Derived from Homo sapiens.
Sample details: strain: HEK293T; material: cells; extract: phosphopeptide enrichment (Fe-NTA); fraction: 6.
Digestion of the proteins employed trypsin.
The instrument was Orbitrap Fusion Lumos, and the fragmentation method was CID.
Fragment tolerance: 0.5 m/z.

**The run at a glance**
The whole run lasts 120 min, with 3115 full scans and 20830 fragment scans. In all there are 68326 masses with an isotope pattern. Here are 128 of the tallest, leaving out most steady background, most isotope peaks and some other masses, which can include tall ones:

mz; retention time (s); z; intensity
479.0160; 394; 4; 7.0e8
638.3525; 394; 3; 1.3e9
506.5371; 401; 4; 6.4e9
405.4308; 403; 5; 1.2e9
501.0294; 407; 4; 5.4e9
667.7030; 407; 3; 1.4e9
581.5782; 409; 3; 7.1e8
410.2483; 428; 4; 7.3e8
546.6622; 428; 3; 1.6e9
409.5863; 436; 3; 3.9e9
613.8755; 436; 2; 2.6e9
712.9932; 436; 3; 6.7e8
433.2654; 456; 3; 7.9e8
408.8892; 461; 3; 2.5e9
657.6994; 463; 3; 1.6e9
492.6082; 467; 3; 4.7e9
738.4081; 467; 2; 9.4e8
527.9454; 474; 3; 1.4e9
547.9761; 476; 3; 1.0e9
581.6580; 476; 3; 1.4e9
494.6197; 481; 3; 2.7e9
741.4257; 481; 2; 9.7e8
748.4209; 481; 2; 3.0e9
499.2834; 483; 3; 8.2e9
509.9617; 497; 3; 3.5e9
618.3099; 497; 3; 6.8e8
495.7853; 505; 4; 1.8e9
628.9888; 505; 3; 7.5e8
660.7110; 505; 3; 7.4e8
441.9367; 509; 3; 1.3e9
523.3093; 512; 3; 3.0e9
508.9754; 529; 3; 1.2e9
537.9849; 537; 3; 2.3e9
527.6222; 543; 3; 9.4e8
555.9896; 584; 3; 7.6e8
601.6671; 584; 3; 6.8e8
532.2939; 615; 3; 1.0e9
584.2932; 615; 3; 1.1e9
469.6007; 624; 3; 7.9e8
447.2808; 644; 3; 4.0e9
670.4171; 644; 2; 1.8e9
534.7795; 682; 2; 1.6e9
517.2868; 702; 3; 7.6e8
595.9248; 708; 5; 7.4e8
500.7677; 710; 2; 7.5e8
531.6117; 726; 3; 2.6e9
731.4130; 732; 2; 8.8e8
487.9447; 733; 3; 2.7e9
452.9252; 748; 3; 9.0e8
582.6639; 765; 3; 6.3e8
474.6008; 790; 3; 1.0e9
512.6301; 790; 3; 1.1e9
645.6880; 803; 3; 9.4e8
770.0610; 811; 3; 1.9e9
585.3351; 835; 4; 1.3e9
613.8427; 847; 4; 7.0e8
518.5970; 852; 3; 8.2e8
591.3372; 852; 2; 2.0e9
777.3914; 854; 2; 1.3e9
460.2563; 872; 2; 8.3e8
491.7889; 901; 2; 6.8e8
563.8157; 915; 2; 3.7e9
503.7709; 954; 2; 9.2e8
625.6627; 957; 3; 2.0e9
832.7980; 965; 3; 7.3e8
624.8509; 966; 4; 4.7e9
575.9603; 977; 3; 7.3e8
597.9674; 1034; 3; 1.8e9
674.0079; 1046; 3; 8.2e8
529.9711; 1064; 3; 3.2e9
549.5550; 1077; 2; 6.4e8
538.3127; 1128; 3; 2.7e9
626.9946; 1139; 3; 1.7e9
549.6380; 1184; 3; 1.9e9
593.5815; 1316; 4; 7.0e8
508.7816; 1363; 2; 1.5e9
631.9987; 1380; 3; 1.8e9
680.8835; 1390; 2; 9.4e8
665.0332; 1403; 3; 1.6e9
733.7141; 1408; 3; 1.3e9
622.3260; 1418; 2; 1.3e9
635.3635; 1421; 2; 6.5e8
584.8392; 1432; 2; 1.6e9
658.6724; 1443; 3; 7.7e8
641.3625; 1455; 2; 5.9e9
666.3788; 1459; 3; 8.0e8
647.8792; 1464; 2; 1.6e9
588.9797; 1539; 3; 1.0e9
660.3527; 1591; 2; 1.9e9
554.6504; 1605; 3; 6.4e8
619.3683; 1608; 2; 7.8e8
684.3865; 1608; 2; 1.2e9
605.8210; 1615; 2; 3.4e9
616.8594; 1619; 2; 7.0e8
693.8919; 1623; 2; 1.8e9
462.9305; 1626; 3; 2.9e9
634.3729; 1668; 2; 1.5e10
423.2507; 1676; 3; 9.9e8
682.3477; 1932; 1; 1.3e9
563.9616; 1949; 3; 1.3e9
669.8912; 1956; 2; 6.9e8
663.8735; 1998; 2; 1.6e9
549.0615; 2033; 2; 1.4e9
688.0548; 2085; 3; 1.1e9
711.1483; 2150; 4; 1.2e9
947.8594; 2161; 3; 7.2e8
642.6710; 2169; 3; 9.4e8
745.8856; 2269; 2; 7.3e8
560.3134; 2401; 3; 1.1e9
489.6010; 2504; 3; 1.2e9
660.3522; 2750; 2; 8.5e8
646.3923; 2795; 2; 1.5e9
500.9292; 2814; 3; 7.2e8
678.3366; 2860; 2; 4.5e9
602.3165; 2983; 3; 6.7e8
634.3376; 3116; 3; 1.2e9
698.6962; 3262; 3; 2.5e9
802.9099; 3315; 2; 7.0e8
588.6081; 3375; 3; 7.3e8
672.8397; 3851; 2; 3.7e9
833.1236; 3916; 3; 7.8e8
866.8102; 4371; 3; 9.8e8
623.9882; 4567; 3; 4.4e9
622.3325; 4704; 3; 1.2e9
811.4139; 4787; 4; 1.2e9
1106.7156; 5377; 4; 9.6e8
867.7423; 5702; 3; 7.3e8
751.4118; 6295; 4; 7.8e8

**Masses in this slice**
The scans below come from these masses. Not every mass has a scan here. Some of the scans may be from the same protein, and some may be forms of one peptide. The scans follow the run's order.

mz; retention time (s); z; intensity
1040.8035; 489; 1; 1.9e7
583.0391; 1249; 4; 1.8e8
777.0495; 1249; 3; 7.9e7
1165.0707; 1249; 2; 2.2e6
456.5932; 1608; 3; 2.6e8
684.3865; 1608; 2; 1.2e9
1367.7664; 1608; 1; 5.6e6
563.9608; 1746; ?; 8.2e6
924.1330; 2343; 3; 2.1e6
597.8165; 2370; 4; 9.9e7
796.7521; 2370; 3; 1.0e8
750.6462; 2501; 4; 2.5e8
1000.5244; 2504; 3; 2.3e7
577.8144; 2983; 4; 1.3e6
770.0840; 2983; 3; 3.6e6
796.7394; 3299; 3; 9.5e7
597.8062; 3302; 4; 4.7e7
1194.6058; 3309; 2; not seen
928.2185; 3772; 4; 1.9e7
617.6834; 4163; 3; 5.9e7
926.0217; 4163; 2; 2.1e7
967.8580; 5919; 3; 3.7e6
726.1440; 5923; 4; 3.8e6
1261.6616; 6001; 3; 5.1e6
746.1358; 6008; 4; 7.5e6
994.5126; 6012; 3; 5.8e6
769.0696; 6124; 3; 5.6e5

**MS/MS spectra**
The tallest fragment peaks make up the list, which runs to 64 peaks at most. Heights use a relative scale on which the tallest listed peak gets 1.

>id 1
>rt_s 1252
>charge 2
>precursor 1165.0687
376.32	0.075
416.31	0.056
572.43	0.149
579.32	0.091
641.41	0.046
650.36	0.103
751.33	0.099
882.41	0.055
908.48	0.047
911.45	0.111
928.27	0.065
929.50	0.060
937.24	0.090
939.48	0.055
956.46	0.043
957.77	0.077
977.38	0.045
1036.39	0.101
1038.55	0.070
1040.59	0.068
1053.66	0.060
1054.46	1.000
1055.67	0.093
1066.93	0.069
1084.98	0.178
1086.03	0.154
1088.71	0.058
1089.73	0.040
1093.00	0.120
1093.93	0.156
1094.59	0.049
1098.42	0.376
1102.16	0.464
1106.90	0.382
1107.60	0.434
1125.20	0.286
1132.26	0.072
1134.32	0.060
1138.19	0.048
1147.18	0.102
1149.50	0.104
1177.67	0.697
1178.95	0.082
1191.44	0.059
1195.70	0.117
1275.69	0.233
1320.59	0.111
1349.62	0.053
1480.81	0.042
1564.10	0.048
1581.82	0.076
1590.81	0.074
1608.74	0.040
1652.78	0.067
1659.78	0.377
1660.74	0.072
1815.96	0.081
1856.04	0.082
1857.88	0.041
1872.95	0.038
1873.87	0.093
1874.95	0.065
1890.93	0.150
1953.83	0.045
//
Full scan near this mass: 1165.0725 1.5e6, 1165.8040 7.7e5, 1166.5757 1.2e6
Proposed sequence: (tmt)-SVYATMGDHENRS(ph)PVK(tmt) - near certain
Protein: Msx2-interacting protein (SPEN, Q96T58)
Explained peaks:
* 376.32 = y1
* 416.31 = b2
* 572.43 = y3
* 579.32 = b3
* 641.41 = y4-H3PO4
* 650.36 = b4
* 751.33 = b5
* 882.41 = b6
* 908.48 = y14-H3PO4(2+)
* 911.45 = a7
* 939.48 = b7
* 977.38 = b15(2+)
* 1036.39 = b8-H2O
* 1040.59 = y7-H3PO4
* 1054.46 = b8
* 1177.67 = y8-H3PO4
* 1191.44 = b9
* 1275.69 = y8
* 1320.59 = b10
* 1349.62 = y10-H3PO4
* 1480.81 = y11-H3PO4
* 1581.82 = y12-H3PO4
* 1590.81 = b12
* 1652.78 = y13-H3PO4
* 1659.78 = b13-H3PO4
* 1660.74 = b13-H3PO4 isotope
* 1815.96 = y14-H3PO4
* 1953.83 = b15

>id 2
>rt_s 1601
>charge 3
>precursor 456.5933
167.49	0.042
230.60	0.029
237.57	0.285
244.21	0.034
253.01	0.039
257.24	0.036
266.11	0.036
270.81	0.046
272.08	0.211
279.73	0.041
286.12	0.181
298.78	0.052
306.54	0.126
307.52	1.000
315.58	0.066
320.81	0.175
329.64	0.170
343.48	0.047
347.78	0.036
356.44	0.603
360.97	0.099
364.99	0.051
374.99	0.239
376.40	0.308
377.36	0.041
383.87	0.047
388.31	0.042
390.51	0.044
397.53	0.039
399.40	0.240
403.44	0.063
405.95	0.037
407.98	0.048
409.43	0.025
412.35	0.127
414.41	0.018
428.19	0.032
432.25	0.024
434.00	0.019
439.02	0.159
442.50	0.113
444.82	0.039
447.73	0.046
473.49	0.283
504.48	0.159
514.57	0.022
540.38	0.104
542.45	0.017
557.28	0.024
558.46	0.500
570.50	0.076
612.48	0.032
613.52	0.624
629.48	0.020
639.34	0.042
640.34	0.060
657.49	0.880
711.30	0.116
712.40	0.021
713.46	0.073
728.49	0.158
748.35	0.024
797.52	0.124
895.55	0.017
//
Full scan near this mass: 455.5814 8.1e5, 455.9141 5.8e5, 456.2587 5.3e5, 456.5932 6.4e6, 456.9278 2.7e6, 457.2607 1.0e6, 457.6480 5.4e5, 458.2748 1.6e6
Proposed sequence: (tmt)-LNTVAS(ph)PK(tmt) - near certain
Protein: Msx2-interacting protein (SPEN, Q96T58)
Explained peaks:
* 307.52 = y4-H3PO4(2+)
* 329.64 = b4(2+)
* 343.48 = b1
* 356.44 = y4(2+)
* 364.99 = b5(2+)
* 376.40 = y1
* 377.36 = y1 isotope
* 399.40 = b6-H3PO4(2+)
* 405.95 = y5(2+)
* 473.49 = y2
* 504.48 = y7-H2O(2+)
* 540.38 = b3-H2O
* 542.45 = y3-H3PO4
* 558.46 = b3
* 640.34 = y3
* 657.49 = b4
* 711.30 = y4
* 712.40 = y4 isotope
* 728.49 = b5
* 797.52 = b6-H3PO4
* 895.55 = b6

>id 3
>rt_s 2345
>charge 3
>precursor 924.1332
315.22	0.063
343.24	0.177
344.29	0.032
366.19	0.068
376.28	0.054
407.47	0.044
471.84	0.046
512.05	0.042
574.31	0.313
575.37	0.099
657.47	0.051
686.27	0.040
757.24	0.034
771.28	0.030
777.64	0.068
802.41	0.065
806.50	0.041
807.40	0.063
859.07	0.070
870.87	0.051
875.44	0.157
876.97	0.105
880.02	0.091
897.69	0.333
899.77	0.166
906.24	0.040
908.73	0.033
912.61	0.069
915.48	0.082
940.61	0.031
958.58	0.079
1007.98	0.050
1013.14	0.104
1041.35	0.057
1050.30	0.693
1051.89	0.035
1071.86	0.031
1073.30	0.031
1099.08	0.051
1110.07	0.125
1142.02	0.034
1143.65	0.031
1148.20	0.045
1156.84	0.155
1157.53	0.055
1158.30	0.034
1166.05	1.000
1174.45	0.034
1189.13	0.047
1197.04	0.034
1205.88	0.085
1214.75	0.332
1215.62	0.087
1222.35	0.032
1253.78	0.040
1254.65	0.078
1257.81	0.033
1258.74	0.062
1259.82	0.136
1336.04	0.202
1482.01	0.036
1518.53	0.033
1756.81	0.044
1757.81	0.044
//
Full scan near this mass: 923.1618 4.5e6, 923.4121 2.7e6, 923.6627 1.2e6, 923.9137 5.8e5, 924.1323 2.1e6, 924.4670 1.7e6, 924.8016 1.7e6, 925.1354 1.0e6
Proposed sequence: (tmt)-IPSTENSSQEISVEERT(ph)PTK(tmt) - likely or (tmt)-IPSTENSSQEIS(ph)VEERTPTK(tmt) - long shot or (tmt)-IPSTENS(ph)SQEISVEERTPTK(tmt) - long shot
The doubt is over which residue is modified.
Protein: Msx2-interacting protein (SPEN, Q96T58)
Explained peaks (top candidate):
* 315.22 = a1
* 343.24 = b1
* 376.28 = y1
* 407.47 = y5-H3PO4(2+)
* 471.84 = y6-H3PO4(2+)
* 574.31 = y3
* 575.37 = y3 isotope
* 657.47 = y4-H3PO4
* 757.24 = b5
* 940.61 = b7-H2O
* 1050.30 = b17-H3PO4(2+)
* 1166.05 = y18(2+)
* 1189.13 = b19-H2O(2+)
* 1205.88 = y19-H2O(2+) or y19-NH3(2+)
* 1214.75 = y19(2+)
* 1257.81 = y9-H3PO4

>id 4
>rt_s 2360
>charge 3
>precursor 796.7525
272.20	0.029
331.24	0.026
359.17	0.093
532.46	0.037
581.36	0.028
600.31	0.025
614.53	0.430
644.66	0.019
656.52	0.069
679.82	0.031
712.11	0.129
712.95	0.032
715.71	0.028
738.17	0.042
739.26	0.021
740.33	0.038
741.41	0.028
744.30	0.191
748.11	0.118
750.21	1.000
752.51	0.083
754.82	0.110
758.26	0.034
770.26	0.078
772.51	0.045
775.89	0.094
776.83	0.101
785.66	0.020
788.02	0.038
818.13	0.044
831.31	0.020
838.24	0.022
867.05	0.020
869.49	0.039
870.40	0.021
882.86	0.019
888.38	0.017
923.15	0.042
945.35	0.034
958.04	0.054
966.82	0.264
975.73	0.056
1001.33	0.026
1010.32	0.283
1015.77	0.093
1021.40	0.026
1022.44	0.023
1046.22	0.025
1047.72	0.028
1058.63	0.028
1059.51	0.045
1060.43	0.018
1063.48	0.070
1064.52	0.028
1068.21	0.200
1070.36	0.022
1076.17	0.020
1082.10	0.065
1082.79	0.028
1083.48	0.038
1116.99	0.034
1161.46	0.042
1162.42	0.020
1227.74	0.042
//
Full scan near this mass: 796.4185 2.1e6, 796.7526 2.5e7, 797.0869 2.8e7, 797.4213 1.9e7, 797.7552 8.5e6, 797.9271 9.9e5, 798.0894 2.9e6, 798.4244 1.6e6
Proposed sequence: (tmt)-EPAETLK(tmt)PPEGWRS(ph)PR - near certain
Protein: Msx2-interacting protein (SPEN, Q96T58)
Explained peaks:
* 272.20 = y2
* 331.24 = a1
* 359.17 = b1
* 581.36 = y9(2+)
* 614.53 = b7(2+)
* 740.33 = y6-H3PO4
* 775.89 = b10(2+)
* 818.13 = y12-H3PO4(2+)
* 838.24 = y6
* 869.49 = y7-H3PO4
* 975.73 = b13(2+)
* 1010.32 = b14-H3PO4(2+)
* 1015.77 = y15(2+)
* 1058.63 = b15-H3PO4(2+)
* 1063.48 = y9-H3PO4
* 1161.46 = y9
* 1162.42 = y9 isotope
* 1227.74 = b7

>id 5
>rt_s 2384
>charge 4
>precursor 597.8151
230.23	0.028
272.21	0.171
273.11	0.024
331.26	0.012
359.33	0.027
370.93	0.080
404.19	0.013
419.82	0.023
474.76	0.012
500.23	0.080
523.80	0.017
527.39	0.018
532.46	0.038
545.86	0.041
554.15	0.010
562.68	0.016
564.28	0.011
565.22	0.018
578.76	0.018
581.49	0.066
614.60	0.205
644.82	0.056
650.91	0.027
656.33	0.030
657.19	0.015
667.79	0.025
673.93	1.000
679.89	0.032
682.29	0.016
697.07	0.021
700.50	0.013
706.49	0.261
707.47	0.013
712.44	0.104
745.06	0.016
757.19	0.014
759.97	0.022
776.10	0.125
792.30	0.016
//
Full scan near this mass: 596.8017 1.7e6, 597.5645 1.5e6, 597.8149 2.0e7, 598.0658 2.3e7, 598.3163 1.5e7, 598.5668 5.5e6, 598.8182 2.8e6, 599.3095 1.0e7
The same neutral mass as scan 4, at another charge and at about the same time. Recurring here: that scan's b1, b7(2+), b10(2+), y2 and y9(2+).
Proposed sequence: (tmt)-EPAETLK(tmt)PPEGWRS(ph)PR - near certain
Protein: Msx2-interacting protein (SPEN, Q96T58)
Explained peaks:
* 272.21 = y2
* 359.33 = b1
* 370.93 = y6-H3PO4(2+)
* 419.82 = y6(2+)
* 532.46 = y9-H3PO4(2+)
* 581.49 = y9(2+)
* 614.60 = b7(2+)
* 656.33 = b4
* 657.19 = b4 isotope
* 673.93 = b14-H3PO4(3+)
* 706.49 = b14(3+) or b15-H3PO4(3+)
* 759.97 = y10(2+)
* 776.10 = b10(2+)

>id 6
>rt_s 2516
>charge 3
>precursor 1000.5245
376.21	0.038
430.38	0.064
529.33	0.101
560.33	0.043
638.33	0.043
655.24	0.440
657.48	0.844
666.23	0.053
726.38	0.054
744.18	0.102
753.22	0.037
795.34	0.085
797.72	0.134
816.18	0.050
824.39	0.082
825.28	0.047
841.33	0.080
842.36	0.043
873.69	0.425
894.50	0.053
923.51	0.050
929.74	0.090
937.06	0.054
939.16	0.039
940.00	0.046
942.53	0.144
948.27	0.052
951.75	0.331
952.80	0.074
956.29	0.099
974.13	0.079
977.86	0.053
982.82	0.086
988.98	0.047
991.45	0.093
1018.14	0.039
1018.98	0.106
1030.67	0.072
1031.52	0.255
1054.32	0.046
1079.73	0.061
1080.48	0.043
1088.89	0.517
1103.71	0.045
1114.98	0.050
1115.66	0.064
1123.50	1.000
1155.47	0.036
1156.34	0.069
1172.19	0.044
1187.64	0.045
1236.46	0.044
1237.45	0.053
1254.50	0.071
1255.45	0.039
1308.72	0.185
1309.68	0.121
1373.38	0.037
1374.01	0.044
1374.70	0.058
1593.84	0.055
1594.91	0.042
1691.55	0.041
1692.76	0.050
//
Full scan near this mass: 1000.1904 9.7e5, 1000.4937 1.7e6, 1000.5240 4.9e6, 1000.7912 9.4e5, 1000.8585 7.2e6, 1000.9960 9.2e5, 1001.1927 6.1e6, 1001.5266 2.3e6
Proposed sequence: (tmt)-SLVHEVGK(tmt)PPQDVTDDS(ph)PPSK(tmt) - near certain
Protein: Msx2-interacting protein (SPEN, Q96T58)
Explained peaks:
* 376.21 = y1
* 430.38 = b2
* 529.33 = b3
* 560.33 = y3
* 655.24 = b8(2+)
* 657.48 = y4
* 666.23 = b4
* 726.38 = y5-H3PO4
* 795.34 = b5
* 797.72 = y12(2+) or y13-H3PO4(2+)
* 816.18 = b11(2+)
* 824.39 = y5
* 825.28 = y5 isotope
* 841.33 = y6-H3PO4
* 842.36 = y6-H3PO4 isotope
* 873.69 = b12(2+)
* 894.50 = b6
* 951.75 = b7
* 952.80 = b7 isotope
* 956.29 = y7-H3PO4
* 1031.52 = b15(2+)
* 1088.89 = b16(2+)
* 1123.50 = b17-H3PO4(2+)
* 1155.47 = y8
* 1237.45 = y9-NH3
* 1254.50 = y9
* 1255.45 = y9 isotope
* 1308.72 = b8
* 1309.68 = b8 isotope
* 1593.84 = y13-H3PO4
* 1594.91 = y13-H3PO4 isotope

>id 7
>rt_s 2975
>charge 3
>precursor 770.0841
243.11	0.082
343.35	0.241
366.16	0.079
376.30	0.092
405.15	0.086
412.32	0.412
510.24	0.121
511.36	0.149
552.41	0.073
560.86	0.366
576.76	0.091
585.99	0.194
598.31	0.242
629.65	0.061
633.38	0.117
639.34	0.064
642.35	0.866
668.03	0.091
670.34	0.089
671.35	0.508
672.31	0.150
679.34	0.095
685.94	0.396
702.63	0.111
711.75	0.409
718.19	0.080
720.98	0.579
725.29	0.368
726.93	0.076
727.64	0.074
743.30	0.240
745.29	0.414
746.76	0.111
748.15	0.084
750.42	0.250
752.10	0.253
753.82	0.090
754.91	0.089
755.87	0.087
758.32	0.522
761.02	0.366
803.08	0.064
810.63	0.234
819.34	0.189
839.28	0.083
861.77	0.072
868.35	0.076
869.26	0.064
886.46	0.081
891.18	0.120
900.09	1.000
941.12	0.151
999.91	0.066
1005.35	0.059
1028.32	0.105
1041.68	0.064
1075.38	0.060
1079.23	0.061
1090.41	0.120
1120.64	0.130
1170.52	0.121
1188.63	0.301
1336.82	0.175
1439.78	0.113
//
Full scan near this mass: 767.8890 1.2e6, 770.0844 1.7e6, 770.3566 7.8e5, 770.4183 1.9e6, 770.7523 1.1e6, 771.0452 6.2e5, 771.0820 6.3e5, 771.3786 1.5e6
Proposed sequence: (tmt)-LS(ph)PPVASGGIPHQSPPTK(tmt) - near certain
Protein: Msx2-interacting protein (SPEN, Q96T58)
Explained peaks:
* 343.35 = b1
* 376.30 = y1
* 412.32 = b2-H3PO4 or y9(3+)
* 510.24 = b2
* 560.86 = y8(2+)
* 585.99 = b10-H2O(2+)
* 671.35 = y4
* 672.31 = y4 isotope
* 711.75 = b12(2+)
* 718.19 = y12(2+)
* 726.93 = b13-H3PO4(2+)
* 753.82 = y13(2+)
* 758.32 = y5
* 803.08 = y14(2+)
* 810.63 = b14-H2O(2+)
* 819.34 = b14(2+) or b15-H3PO4(2+)
* 886.46 = y6
* 891.18 = y16-H2O(2+)
* 900.09 = y16(2+)
* 1075.38 = b9
* 1120.64 = y8
* 1170.52 = b10-H2O
* 1188.63 = b10

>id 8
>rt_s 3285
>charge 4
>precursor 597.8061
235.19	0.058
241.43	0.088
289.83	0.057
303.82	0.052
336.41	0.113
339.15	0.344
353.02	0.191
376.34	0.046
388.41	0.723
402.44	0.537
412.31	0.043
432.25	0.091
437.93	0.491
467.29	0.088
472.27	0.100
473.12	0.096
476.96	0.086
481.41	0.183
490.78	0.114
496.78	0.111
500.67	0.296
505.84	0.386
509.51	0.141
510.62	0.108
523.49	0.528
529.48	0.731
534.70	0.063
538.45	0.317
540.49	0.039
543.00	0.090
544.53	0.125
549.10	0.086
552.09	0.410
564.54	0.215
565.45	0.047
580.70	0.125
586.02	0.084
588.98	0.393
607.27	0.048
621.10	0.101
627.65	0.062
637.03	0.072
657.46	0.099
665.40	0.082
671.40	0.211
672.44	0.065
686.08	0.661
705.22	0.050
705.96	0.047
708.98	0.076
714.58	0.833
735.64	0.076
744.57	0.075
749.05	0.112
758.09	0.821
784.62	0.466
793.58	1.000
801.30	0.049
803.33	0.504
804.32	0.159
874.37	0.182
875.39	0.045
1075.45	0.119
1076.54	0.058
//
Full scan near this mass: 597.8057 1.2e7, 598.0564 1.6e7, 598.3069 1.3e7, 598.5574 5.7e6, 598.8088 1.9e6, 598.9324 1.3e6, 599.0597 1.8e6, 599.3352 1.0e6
Relative to scan 7, this peptide measures about 79.96 Da heavier. Shared peaks include scan 7's b9, y1 and y4. Shifted by that mass, divided by the ion's charge: scan 7's y12(2+) to 758.09, y13(2+) to 793.58.
Proposed sequence: (tmt)-LS(ph)PPVASGGIPHQS(ph)PPTK(tmt) - very likely
Protein: Msx2-interacting protein (SPEN, Q96T58)
Explained peaks:
* 336.41 = y4(2+)
* 376.34 = y1
* 412.31 = b2-H3PO4
* 476.96 = y11(3+) or y2
* 481.41 = b7(2+)
* 505.84 = y12(3+)
* 529.48 = y13(3+) or b9-H2O(2+)
* 538.45 = b9(2+)
* 552.09 = y8-H3PO4(2+) or y7(2+)
* 586.02 = b10-H2O(2+)
* 607.27 = b3
* 637.03 = y10-H3PO4(2+)
* 657.46 = y9(2+)
* 665.40 = y11-H3PO4(2+)
* 671.40 = y4
* 672.44 = y4 isotope
* 686.08 = y10(2+)
* 708.98 = y12-H3PO4(2+)
* 714.58 = y11(2+)
* 744.57 = y13-H3PO4(2+)
* 749.05 = y12-H2O(2+)
* 758.09 = y12(2+)
* 793.58 = y13(2+)
* 803.33 = b5
* 804.32 = b5 isotope
* 874.37 = b6
* 875.39 = b6 isotope
* 1075.45 = b9
* 1076.54 = b9 isotope

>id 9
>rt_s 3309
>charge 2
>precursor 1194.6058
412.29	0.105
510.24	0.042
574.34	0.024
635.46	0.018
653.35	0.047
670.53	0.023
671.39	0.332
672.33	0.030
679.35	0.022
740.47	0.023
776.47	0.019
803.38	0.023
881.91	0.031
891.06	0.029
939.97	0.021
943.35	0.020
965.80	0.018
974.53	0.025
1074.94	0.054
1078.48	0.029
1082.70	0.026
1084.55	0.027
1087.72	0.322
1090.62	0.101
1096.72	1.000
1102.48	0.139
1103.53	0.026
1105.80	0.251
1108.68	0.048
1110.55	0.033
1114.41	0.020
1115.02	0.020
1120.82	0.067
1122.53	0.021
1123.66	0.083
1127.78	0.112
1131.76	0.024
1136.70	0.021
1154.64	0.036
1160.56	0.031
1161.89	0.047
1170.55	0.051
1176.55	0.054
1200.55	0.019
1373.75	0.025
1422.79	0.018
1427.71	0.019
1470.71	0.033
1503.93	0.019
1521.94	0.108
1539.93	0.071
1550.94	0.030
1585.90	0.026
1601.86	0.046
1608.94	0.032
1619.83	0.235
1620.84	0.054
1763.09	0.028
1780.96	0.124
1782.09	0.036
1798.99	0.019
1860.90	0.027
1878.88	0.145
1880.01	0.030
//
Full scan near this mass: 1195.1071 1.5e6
Relative to scan 7, this peptide measures about 79.97 Da heavier. Shared peaks include that scan's b2 and y4. Moved by the same mass, divided by the ion's charge: that scan's y8 to 1200.55, y16(2+) to 939.97.
Proposed sequence: (tmt)-LS(ph)PPVASGGIPHQS(ph)PPTK(tmt) - near certain
Protein: Msx2-interacting protein (SPEN, Q96T58)
Explained peaks:
* 412.29 = b2-H3PO4
* 510.24 = b2
* 574.34 = y3
* 653.35 = y4-H2O
* 671.39 = y4
* 672.33 = y4 isotope
* 740.47 = y5-H3PO4
* 776.47 = b6-H3PO4
* 803.38 = b5
* 891.06 = y16-H3PO4(2+)
* 939.97 = y16(2+)
* 974.53 = y17-H3PO4(2+)
* 1090.62 = b10-H3PO4
* 1102.48 = y8-H3PO4
* 1160.56 = a10
* 1170.55 = b10-H2O
* 1200.55 = y8
* 1422.79 = b12
* 1427.71 = y11
* 1550.94 = b13
* 1585.90 = y13
* 1619.83 = b14-H3PO4
* 1620.84 = b14-H3PO4 isotope
* 1780.96 = y16-H3PO4
* 1860.90 = y16-H2O
* 1878.88 = y16
* 1880.01 = y16 isotope

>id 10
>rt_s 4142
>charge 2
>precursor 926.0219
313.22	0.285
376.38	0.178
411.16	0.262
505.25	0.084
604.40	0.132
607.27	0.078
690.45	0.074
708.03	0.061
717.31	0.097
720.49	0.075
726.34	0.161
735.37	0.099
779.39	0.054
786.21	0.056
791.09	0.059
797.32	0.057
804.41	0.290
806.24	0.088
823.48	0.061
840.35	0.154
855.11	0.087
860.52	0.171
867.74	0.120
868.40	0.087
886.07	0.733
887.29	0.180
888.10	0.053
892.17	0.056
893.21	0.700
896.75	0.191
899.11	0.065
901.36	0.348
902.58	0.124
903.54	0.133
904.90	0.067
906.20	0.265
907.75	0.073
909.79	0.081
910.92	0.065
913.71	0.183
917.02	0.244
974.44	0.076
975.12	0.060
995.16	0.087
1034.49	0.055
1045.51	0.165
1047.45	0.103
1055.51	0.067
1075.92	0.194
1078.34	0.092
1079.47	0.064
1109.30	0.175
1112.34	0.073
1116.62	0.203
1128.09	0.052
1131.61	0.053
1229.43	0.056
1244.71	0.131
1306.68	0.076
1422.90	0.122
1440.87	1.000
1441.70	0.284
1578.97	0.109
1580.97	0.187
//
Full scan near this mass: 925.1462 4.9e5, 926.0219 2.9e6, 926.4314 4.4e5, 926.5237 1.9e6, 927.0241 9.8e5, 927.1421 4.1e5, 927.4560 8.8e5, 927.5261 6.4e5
Proposed sequence: (tmt)-T(ph)PVQAAAVSIVEK(tmt) - near certain
Protein: Msx2-interacting protein (SPEN, Q96T58)
Explained peaks:
* 376.38 = y1
* 411.16 = b1
* 505.25 = y2
* 604.40 = y3
* 607.27 = b3
* 717.31 = b4-H2O
* 735.37 = b4
* 779.39 = b6-H3PO4
* 804.41 = y5
* 806.24 = b5
* 903.54 = y6
* 917.02 = prec-H2O(2+)
* 974.44 = y7
* 1045.51 = y8
* 1047.45 = b8
* 1116.62 = y9
* 1244.71 = y10
* 1422.90 = y12-H2O
* 1440.87 = y12
* 1441.70 = y12 isotope

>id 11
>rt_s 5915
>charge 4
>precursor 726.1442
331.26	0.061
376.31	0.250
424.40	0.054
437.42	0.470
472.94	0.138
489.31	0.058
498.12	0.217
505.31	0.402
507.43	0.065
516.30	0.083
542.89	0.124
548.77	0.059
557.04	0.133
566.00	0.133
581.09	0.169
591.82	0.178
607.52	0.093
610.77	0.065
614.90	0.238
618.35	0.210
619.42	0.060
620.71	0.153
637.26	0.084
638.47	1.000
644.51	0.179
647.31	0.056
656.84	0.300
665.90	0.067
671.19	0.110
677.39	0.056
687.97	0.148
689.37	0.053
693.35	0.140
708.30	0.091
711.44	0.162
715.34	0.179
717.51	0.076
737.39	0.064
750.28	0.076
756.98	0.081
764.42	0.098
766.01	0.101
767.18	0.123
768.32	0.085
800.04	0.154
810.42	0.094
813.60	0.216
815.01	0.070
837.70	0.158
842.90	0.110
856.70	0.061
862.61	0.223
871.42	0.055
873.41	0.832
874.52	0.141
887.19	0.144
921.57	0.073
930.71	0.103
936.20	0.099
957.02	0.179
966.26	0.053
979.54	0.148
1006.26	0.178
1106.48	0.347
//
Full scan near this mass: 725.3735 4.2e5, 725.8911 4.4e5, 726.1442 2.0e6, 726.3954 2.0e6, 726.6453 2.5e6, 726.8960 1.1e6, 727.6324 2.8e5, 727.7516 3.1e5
Proposed sequence: (tmt)-TPPSVGPPS(ph)VTVVTLESAPSALEK(tmt) - very likely or (tmt)-TPPSVGPPSVT(ph)VVTLESAPSALEK(tmt) - long shot
The doubt is over which residue is modified.
Protein: Msx2-interacting protein (SPEN, Q96T58)
Explained peaks (top candidate):
* 331.26 = b1
* 376.31 = y1
* 437.42 = y6(2+)
* 505.31 = y2
* 516.30 = y8(2+) or b9-H3PO4(2+)
* 618.35 = y3
* 619.42 = y3 isotope
* 665.90 = b12-H3PO4(2+)
* 687.97 = y11(2+)
* 689.37 = y4
* 711.44 = b5
* 715.34 = b12(2+) or b13-H3PO4(2+)
* 737.39 = y12(2+)
* 764.42 = b13(2+)
* 766.01 = b14-H3PO4(2+)
* 815.01 = b14(2+)
* 837.70 = y14(2+)
* 862.61 = b15-H2O(2+)
* 871.42 = b15(2+)
* 873.41 = y6
* 874.52 = y6 isotope
* 887.19 = y15(2+) or b16-H3PO4(2+)
* 921.57 = y16-H3PO4(2+)
* 930.71 = b17-H3PO4(2+)
* 936.20 = b16(2+)
* 966.26 = b18-H3PO4(2+)
* 979.54 = b17(2+)
* 1006.26 = b18-H2O(2+)

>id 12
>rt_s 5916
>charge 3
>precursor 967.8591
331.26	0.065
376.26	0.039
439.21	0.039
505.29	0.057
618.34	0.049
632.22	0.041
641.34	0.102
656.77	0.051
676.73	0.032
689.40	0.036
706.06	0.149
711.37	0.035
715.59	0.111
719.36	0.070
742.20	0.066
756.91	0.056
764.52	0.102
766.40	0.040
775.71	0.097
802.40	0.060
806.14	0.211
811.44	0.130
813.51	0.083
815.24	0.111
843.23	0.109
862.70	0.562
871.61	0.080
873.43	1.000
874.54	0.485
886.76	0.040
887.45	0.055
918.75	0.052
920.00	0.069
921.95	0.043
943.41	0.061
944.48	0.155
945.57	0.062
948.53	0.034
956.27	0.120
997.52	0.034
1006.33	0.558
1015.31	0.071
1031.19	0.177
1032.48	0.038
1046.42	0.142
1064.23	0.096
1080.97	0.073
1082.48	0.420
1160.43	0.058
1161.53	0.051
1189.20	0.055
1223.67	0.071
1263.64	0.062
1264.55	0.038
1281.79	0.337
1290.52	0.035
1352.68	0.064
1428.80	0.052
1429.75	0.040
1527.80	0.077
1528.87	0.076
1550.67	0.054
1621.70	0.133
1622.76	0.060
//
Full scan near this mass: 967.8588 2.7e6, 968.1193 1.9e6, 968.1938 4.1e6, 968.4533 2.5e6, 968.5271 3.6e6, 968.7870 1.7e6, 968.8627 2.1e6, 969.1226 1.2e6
The same neutral mass as scan 11, at another charge and at about the same time. A modification may sit on another residue here, which would move the fragments between the two sites. Shared peaks include scan 11's b13(2+), b14(2+), b15(2+), y1, y2, y3, y4 and y6.
Proposed sequence: (tmt)-TPPSVGPPSVT(ph)VVTLESAPSALEK(tmt) - toss-up or (tmt)-TPPSVGPPS(ph)VTVVTLESAPSALEK(tmt) - long shot or (tmt)-TPPS(ph)VGPPSVTVVTLESAPSALEK(tmt) - long shot
The doubt is over which residue is modified.
Protein: Msx2-interacting protein (SPEN, Q96T58)
Explained peaks (top candidate):
* 331.26 = b1
* 376.26 = y1
* 505.29 = y2
* 618.34 = y3
* 689.40 = y4
* 706.06 = b12-H2O(2+)
* 711.37 = b5
* 715.59 = b13-H3PO4(2+)
* 764.52 = b13(2+)
* 806.14 = b14-H2O(2+)
* 815.24 = b14(2+)
* 862.70 = b15-H2O(2+)
* 871.61 = b15(2+)
* 873.43 = y6
* 874.54 = y6 isotope
* 944.48 = y7
* 945.57 = y7 isotope
* 1006.33 = b18-H2O(2+)
* 1160.43 = y9
* 1161.53 = y9 isotope
* 1263.64 = b23(2+)
* 1428.80 = b12
* 1527.80 = b13
* 1528.87 = b13 isotope

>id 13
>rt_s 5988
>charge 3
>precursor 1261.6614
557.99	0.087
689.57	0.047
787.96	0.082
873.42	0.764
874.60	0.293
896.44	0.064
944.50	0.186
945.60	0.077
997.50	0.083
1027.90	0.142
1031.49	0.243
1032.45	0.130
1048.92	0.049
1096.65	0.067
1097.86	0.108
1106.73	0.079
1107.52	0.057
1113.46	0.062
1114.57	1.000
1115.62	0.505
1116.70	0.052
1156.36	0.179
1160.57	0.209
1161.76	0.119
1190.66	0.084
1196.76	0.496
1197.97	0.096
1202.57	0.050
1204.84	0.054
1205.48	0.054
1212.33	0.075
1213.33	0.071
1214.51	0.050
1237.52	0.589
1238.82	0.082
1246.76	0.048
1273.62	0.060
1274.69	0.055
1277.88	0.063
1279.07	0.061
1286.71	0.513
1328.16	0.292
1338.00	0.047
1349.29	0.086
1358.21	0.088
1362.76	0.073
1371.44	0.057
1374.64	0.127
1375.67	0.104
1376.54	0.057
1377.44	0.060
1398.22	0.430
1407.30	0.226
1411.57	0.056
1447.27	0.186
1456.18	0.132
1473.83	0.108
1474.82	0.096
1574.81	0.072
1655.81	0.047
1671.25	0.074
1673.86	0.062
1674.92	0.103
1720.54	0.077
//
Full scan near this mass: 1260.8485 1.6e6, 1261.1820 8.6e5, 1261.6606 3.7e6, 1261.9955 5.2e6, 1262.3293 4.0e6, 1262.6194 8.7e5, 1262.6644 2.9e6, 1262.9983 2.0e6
Proposed sequence: (tmt)-DS(ph)ELK(tmt)TPPS(ph)VGPPSVTVVTLESAPSALEK(tmt) - long shot or (tmt)-DS(ph)ELK(tmt)TPPSVGPPS(ph)VTVVTLESAPSALEK(tmt) - long shot or (tmt)-DS(ph)ELK(tmt)T(ph)PPSVGPPSVTVVTLESAPSALEK(tmt) - long shot or (tmt)-DSELK(tmt)T(ph)PPS(ph)VGPPSVTVVTLESAPSALEK(tmt) - long shot
The doubt is over which residue is modified.
Protein: Msx2-interacting protein (SPEN, Q96T58), if the peptide is right
Explained peaks (top candidate):
* 557.99 = b6-H3PO4(2+)
* 787.96 = b10-H3PO4(2+)
* 873.42 = y6
* 874.60 = y6 isotope
* 944.50 = y7
* 945.60 = y7 isotope
* 1027.90 = y18(2+)
* 1031.49 = y8
* 1032.45 = y8 isotope
* 1096.65 = y20-H2O(2+)
* 1106.73 = b17-H3PO4(2+)
* 1114.57 = b6-H3PO4
* 1115.62 = b6-H3PO4 isotope
* 1156.36 = b18-H3PO4(2+)
* 1160.57 = y9
* 1161.76 = y9 isotope
* 1237.52 = y22(2+)
* 1246.76 = b19-H2O(2+)
* 1273.62 = y10
* 1274.69 = y10 isotope
* 1371.44 = b22-H3PO4(2+)
* 1374.64 = y11
* 1375.67 = y11 isotope
* 1456.18 = b23(2+)
* 1473.83 = y12
* 1474.82 = y12 isotope
* 1673.86 = y14

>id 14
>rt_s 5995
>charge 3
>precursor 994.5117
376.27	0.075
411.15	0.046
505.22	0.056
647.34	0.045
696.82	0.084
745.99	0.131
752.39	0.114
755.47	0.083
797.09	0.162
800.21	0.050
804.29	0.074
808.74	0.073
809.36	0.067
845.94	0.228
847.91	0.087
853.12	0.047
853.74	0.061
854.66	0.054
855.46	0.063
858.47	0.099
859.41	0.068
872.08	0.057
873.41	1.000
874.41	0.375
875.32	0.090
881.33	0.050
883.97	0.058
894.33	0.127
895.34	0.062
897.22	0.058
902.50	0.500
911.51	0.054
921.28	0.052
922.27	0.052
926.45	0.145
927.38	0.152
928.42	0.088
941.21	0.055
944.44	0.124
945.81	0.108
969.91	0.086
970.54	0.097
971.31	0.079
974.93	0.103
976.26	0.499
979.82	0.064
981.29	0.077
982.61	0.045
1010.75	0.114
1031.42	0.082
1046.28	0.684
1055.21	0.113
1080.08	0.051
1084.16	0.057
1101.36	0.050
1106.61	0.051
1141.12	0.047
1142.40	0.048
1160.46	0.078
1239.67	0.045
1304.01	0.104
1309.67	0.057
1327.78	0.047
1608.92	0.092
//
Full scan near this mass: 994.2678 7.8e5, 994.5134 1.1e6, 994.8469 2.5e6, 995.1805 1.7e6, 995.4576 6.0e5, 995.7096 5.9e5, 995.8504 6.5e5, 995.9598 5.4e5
Against scan 11, this peptide measures about 79.97 Da heavier. The peaks in common include scan 11's y1, y2 and y6. Shifted by that mass, divided by the ion's charge: scan 11's b1 to 411.15, b13(2+) to 804.29, b15(2+) to 911.51, b16(2+) to 976.26.
Proposed sequence: (tmt)-T(ph)PPS(ph)VGPPSVTVVTLESAPSALEK(tmt) - likely or (tmt)-T(ph)PPSVGPPS(ph)VTVVTLESAPSALEK(tmt) - long shot or (tmt)-TPPS(ph)VGPPS(ph)VTVVTLESAPSALEK(tmt) - long shot
The doubt is over which residue is modified.
Protein: Msx2-interacting protein (SPEN, Q96T58), if the peptide is right
Explained peaks (top candidate):
* 376.27 = y1
* 411.15 = b1
* 505.22 = y2
* 745.99 = b12-H2O(2+)
* 755.47 = b13-H3PO4(2+)
* 804.29 = b13(2+)
* 845.94 = b14-H2O(2+)
* 873.41 = y6
* 874.41 = y6 isotope
* 902.50 = b15-H2O(2+)
* 911.51 = b15(2+)
* 926.45 = y7-H2O
* 944.44 = y7
* 976.26 = b16(2+)
* 1031.42 = y8
* 1046.28 = b18-H2O(2+)
* 1055.21 = b18(2+)
* 1160.46 = y9
* 1304.01 = b23(2+)

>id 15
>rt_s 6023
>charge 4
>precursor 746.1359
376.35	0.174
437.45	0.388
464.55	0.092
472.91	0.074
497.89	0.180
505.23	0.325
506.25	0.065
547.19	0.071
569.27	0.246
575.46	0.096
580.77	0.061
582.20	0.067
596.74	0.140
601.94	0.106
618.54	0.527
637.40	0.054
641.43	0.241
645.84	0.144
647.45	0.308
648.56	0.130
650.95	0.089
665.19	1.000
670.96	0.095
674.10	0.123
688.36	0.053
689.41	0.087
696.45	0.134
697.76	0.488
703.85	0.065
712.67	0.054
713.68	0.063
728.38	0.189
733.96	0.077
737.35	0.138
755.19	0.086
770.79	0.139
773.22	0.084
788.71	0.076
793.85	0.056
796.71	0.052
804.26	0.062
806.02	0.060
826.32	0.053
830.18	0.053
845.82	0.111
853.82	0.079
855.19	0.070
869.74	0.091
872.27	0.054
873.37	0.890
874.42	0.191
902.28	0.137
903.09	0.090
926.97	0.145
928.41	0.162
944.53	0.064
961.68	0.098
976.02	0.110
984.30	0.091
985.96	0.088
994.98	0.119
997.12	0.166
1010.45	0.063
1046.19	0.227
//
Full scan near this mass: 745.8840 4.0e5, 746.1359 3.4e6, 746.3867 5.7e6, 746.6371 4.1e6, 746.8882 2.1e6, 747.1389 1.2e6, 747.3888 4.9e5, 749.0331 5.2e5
Compared with scan 11, this peptide measures about 79.97 Da heavier. Shared peaks include scan 11's y1, y2, y3, y4, y6, y6(2+) and y12(2+). Moved by the same mass, divided by the ion's charge: scan 11's b14(2+) to 855.19, b16(2+) to 976.02.
Proposed sequence: (tmt)-T(ph)PPS(ph)VGPPSVTVVTLESAPSALEK(tmt) - very likely or (tmt)-T(ph)PPSVGPPS(ph)VTVVTLESAPSALEK(tmt) - long shot
The doubt is over which residue is modified.
Protein: Msx2-interacting protein (SPEN, Q96T58)
Explained peaks (top candidate):
* 376.35 = y1
* 437.45 = y6(2+)
* 472.91 = y7(2+)
* 505.23 = y2
* 506.25 = y2 isotope
* 618.54 = y3
* 637.40 = y10(2+)
* 689.41 = y4
* 737.35 = y12(2+)
* 806.02 = b14-H3PO4(2+)
* 855.19 = b14(2+)
* 873.37 = y6
* 874.42 = y6 isotope
* 926.97 = b16-H3PO4(2+)
* 928.41 = b6
* 944.53 = y7
* 976.02 = b16(2+)
* 1046.19 = b18-H2O(2+)

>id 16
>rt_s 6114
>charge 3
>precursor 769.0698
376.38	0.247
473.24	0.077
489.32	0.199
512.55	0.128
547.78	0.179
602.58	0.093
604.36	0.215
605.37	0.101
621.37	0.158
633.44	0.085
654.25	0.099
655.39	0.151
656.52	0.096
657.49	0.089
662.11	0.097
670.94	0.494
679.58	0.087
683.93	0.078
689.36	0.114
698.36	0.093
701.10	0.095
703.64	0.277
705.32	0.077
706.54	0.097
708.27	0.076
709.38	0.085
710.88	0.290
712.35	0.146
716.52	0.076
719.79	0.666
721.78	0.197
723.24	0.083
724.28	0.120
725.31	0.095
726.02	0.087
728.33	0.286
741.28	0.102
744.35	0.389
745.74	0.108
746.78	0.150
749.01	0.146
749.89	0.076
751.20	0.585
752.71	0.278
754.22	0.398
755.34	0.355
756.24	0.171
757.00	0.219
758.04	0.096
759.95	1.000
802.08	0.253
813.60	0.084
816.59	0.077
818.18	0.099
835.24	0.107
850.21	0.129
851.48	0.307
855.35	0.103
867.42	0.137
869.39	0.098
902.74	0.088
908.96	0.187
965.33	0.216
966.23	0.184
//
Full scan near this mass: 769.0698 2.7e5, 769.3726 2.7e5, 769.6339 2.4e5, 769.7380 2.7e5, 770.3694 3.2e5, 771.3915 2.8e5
Proposed sequence: (tmt)-RGS(ph)EGGVAAFVDFVDIK(tmt) - near certain
Protein: Msx2-interacting protein (SPEN, Q96T58)
Explained peaks:
* 376.38 = y1
* 489.32 = y2
* 547.78 = b9(2+)
* 604.36 = y3
* 605.37 = y3 isotope
* 621.37 = b10(2+)
* 670.94 = b11(2+)
* 679.58 = b12-H3PO4(2+)
* 698.36 = b5-H3PO4
* 728.33 = b12(2+)
* 802.08 = b13(2+)
* 851.48 = b14(2+)
* 908.96 = b15(2+)
* 965.33 = y6 or b16(2+)

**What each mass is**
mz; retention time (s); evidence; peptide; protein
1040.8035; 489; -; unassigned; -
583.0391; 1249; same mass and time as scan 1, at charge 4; (tmt)-SVYATMGDHENRS(ph)PVK(tmt); SPEN
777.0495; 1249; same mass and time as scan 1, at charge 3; (tmt)-SVYATMGDHENRS(ph)PVK(tmt); SPEN
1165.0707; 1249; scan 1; (tmt)-SVYATMGDHENRS(ph)PVK(tmt); SPEN
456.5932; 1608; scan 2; (tmt)-LNTVAS(ph)PK(tmt); SPEN
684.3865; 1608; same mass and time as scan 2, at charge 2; (tmt)-LNTVAS(ph)PK(tmt); SPEN
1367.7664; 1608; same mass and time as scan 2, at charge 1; (tmt)-LNTVAS(ph)PK(tmt); SPEN
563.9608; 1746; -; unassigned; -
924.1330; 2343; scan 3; (tmt)-IPSTENSSQEISVEERT(ph)PTK(tmt) (site uncertain); SPEN
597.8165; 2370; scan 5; (tmt)-EPAETLK(tmt)PPEGWRS(ph)PR; SPEN
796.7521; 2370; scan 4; (tmt)-EPAETLK(tmt)PPEGWRS(ph)PR; SPEN
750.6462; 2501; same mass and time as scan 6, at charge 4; (tmt)-SLVHEVGK(tmt)PPQDVTDDS(ph)PPSK(tmt); SPEN
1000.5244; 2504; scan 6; (tmt)-SLVHEVGK(tmt)PPQDVTDDS(ph)PPSK(tmt); SPEN
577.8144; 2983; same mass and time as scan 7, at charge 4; (tmt)-LS(ph)PPVASGGIPHQSPPTK(tmt); SPEN
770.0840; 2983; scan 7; (tmt)-LS(ph)PPVASGGIPHQSPPTK(tmt); SPEN
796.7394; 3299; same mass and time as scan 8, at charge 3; (tmt)-LS(ph)PPVASGGIPHQS(ph)PPTK(tmt); SPEN
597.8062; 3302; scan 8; (tmt)-LS(ph)PPVASGGIPHQS(ph)PPTK(tmt); SPEN
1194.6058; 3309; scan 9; (tmt)-LS(ph)PPVASGGIPHQS(ph)PPTK(tmt); SPEN
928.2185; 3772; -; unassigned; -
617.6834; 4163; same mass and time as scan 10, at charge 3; (tmt)-T(ph)PVQAAAVSIVEK(tmt); SPEN
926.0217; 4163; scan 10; (tmt)-T(ph)PVQAAAVSIVEK(tmt); SPEN
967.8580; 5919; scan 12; (tmt)-TPPSVGPPSVT(ph)VVTLESAPSALEK(tmt) (site uncertain); SPEN
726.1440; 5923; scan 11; (tmt)-TPPSVGPPS(ph)VTVVTLESAPSALEK(tmt) (site uncertain); SPEN
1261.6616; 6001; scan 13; (tmt)-DS(ph)ELK(tmt)TPPS(ph)VGPPSVTVVTLESAPSALEK(tmt) (only a guess); SPEN, if the peptide is right
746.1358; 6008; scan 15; (tmt)-T(ph)PPS(ph)VGPPSVTVVTLESAPSALEK(tmt) (site uncertain); SPEN
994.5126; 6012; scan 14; (tmt)-T(ph)PPS(ph)VGPPSVTVVTLESAPSALEK(tmt) (uncertain); SPEN, if the peptide is right
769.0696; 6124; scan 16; (tmt)-RGS(ph)EGGVAAFVDFVDIK(tmt); SPEN

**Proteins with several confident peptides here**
- Scans 1, 2, 3, 4, 5, 6, 7, 8, 9, 10, 11, 12, 15 and 16: 9 peptides of Msx2-interacting protein (SPEN, Q96T58). These scans cover residues 41-57, 1057-1064, 1206-1226, 1633-1656, 1826-1838, 1906-1921, 1970-1985, 2405-2424 and 2480-2497 of its 3664 residues. Scans 13 and 14 may belong here too.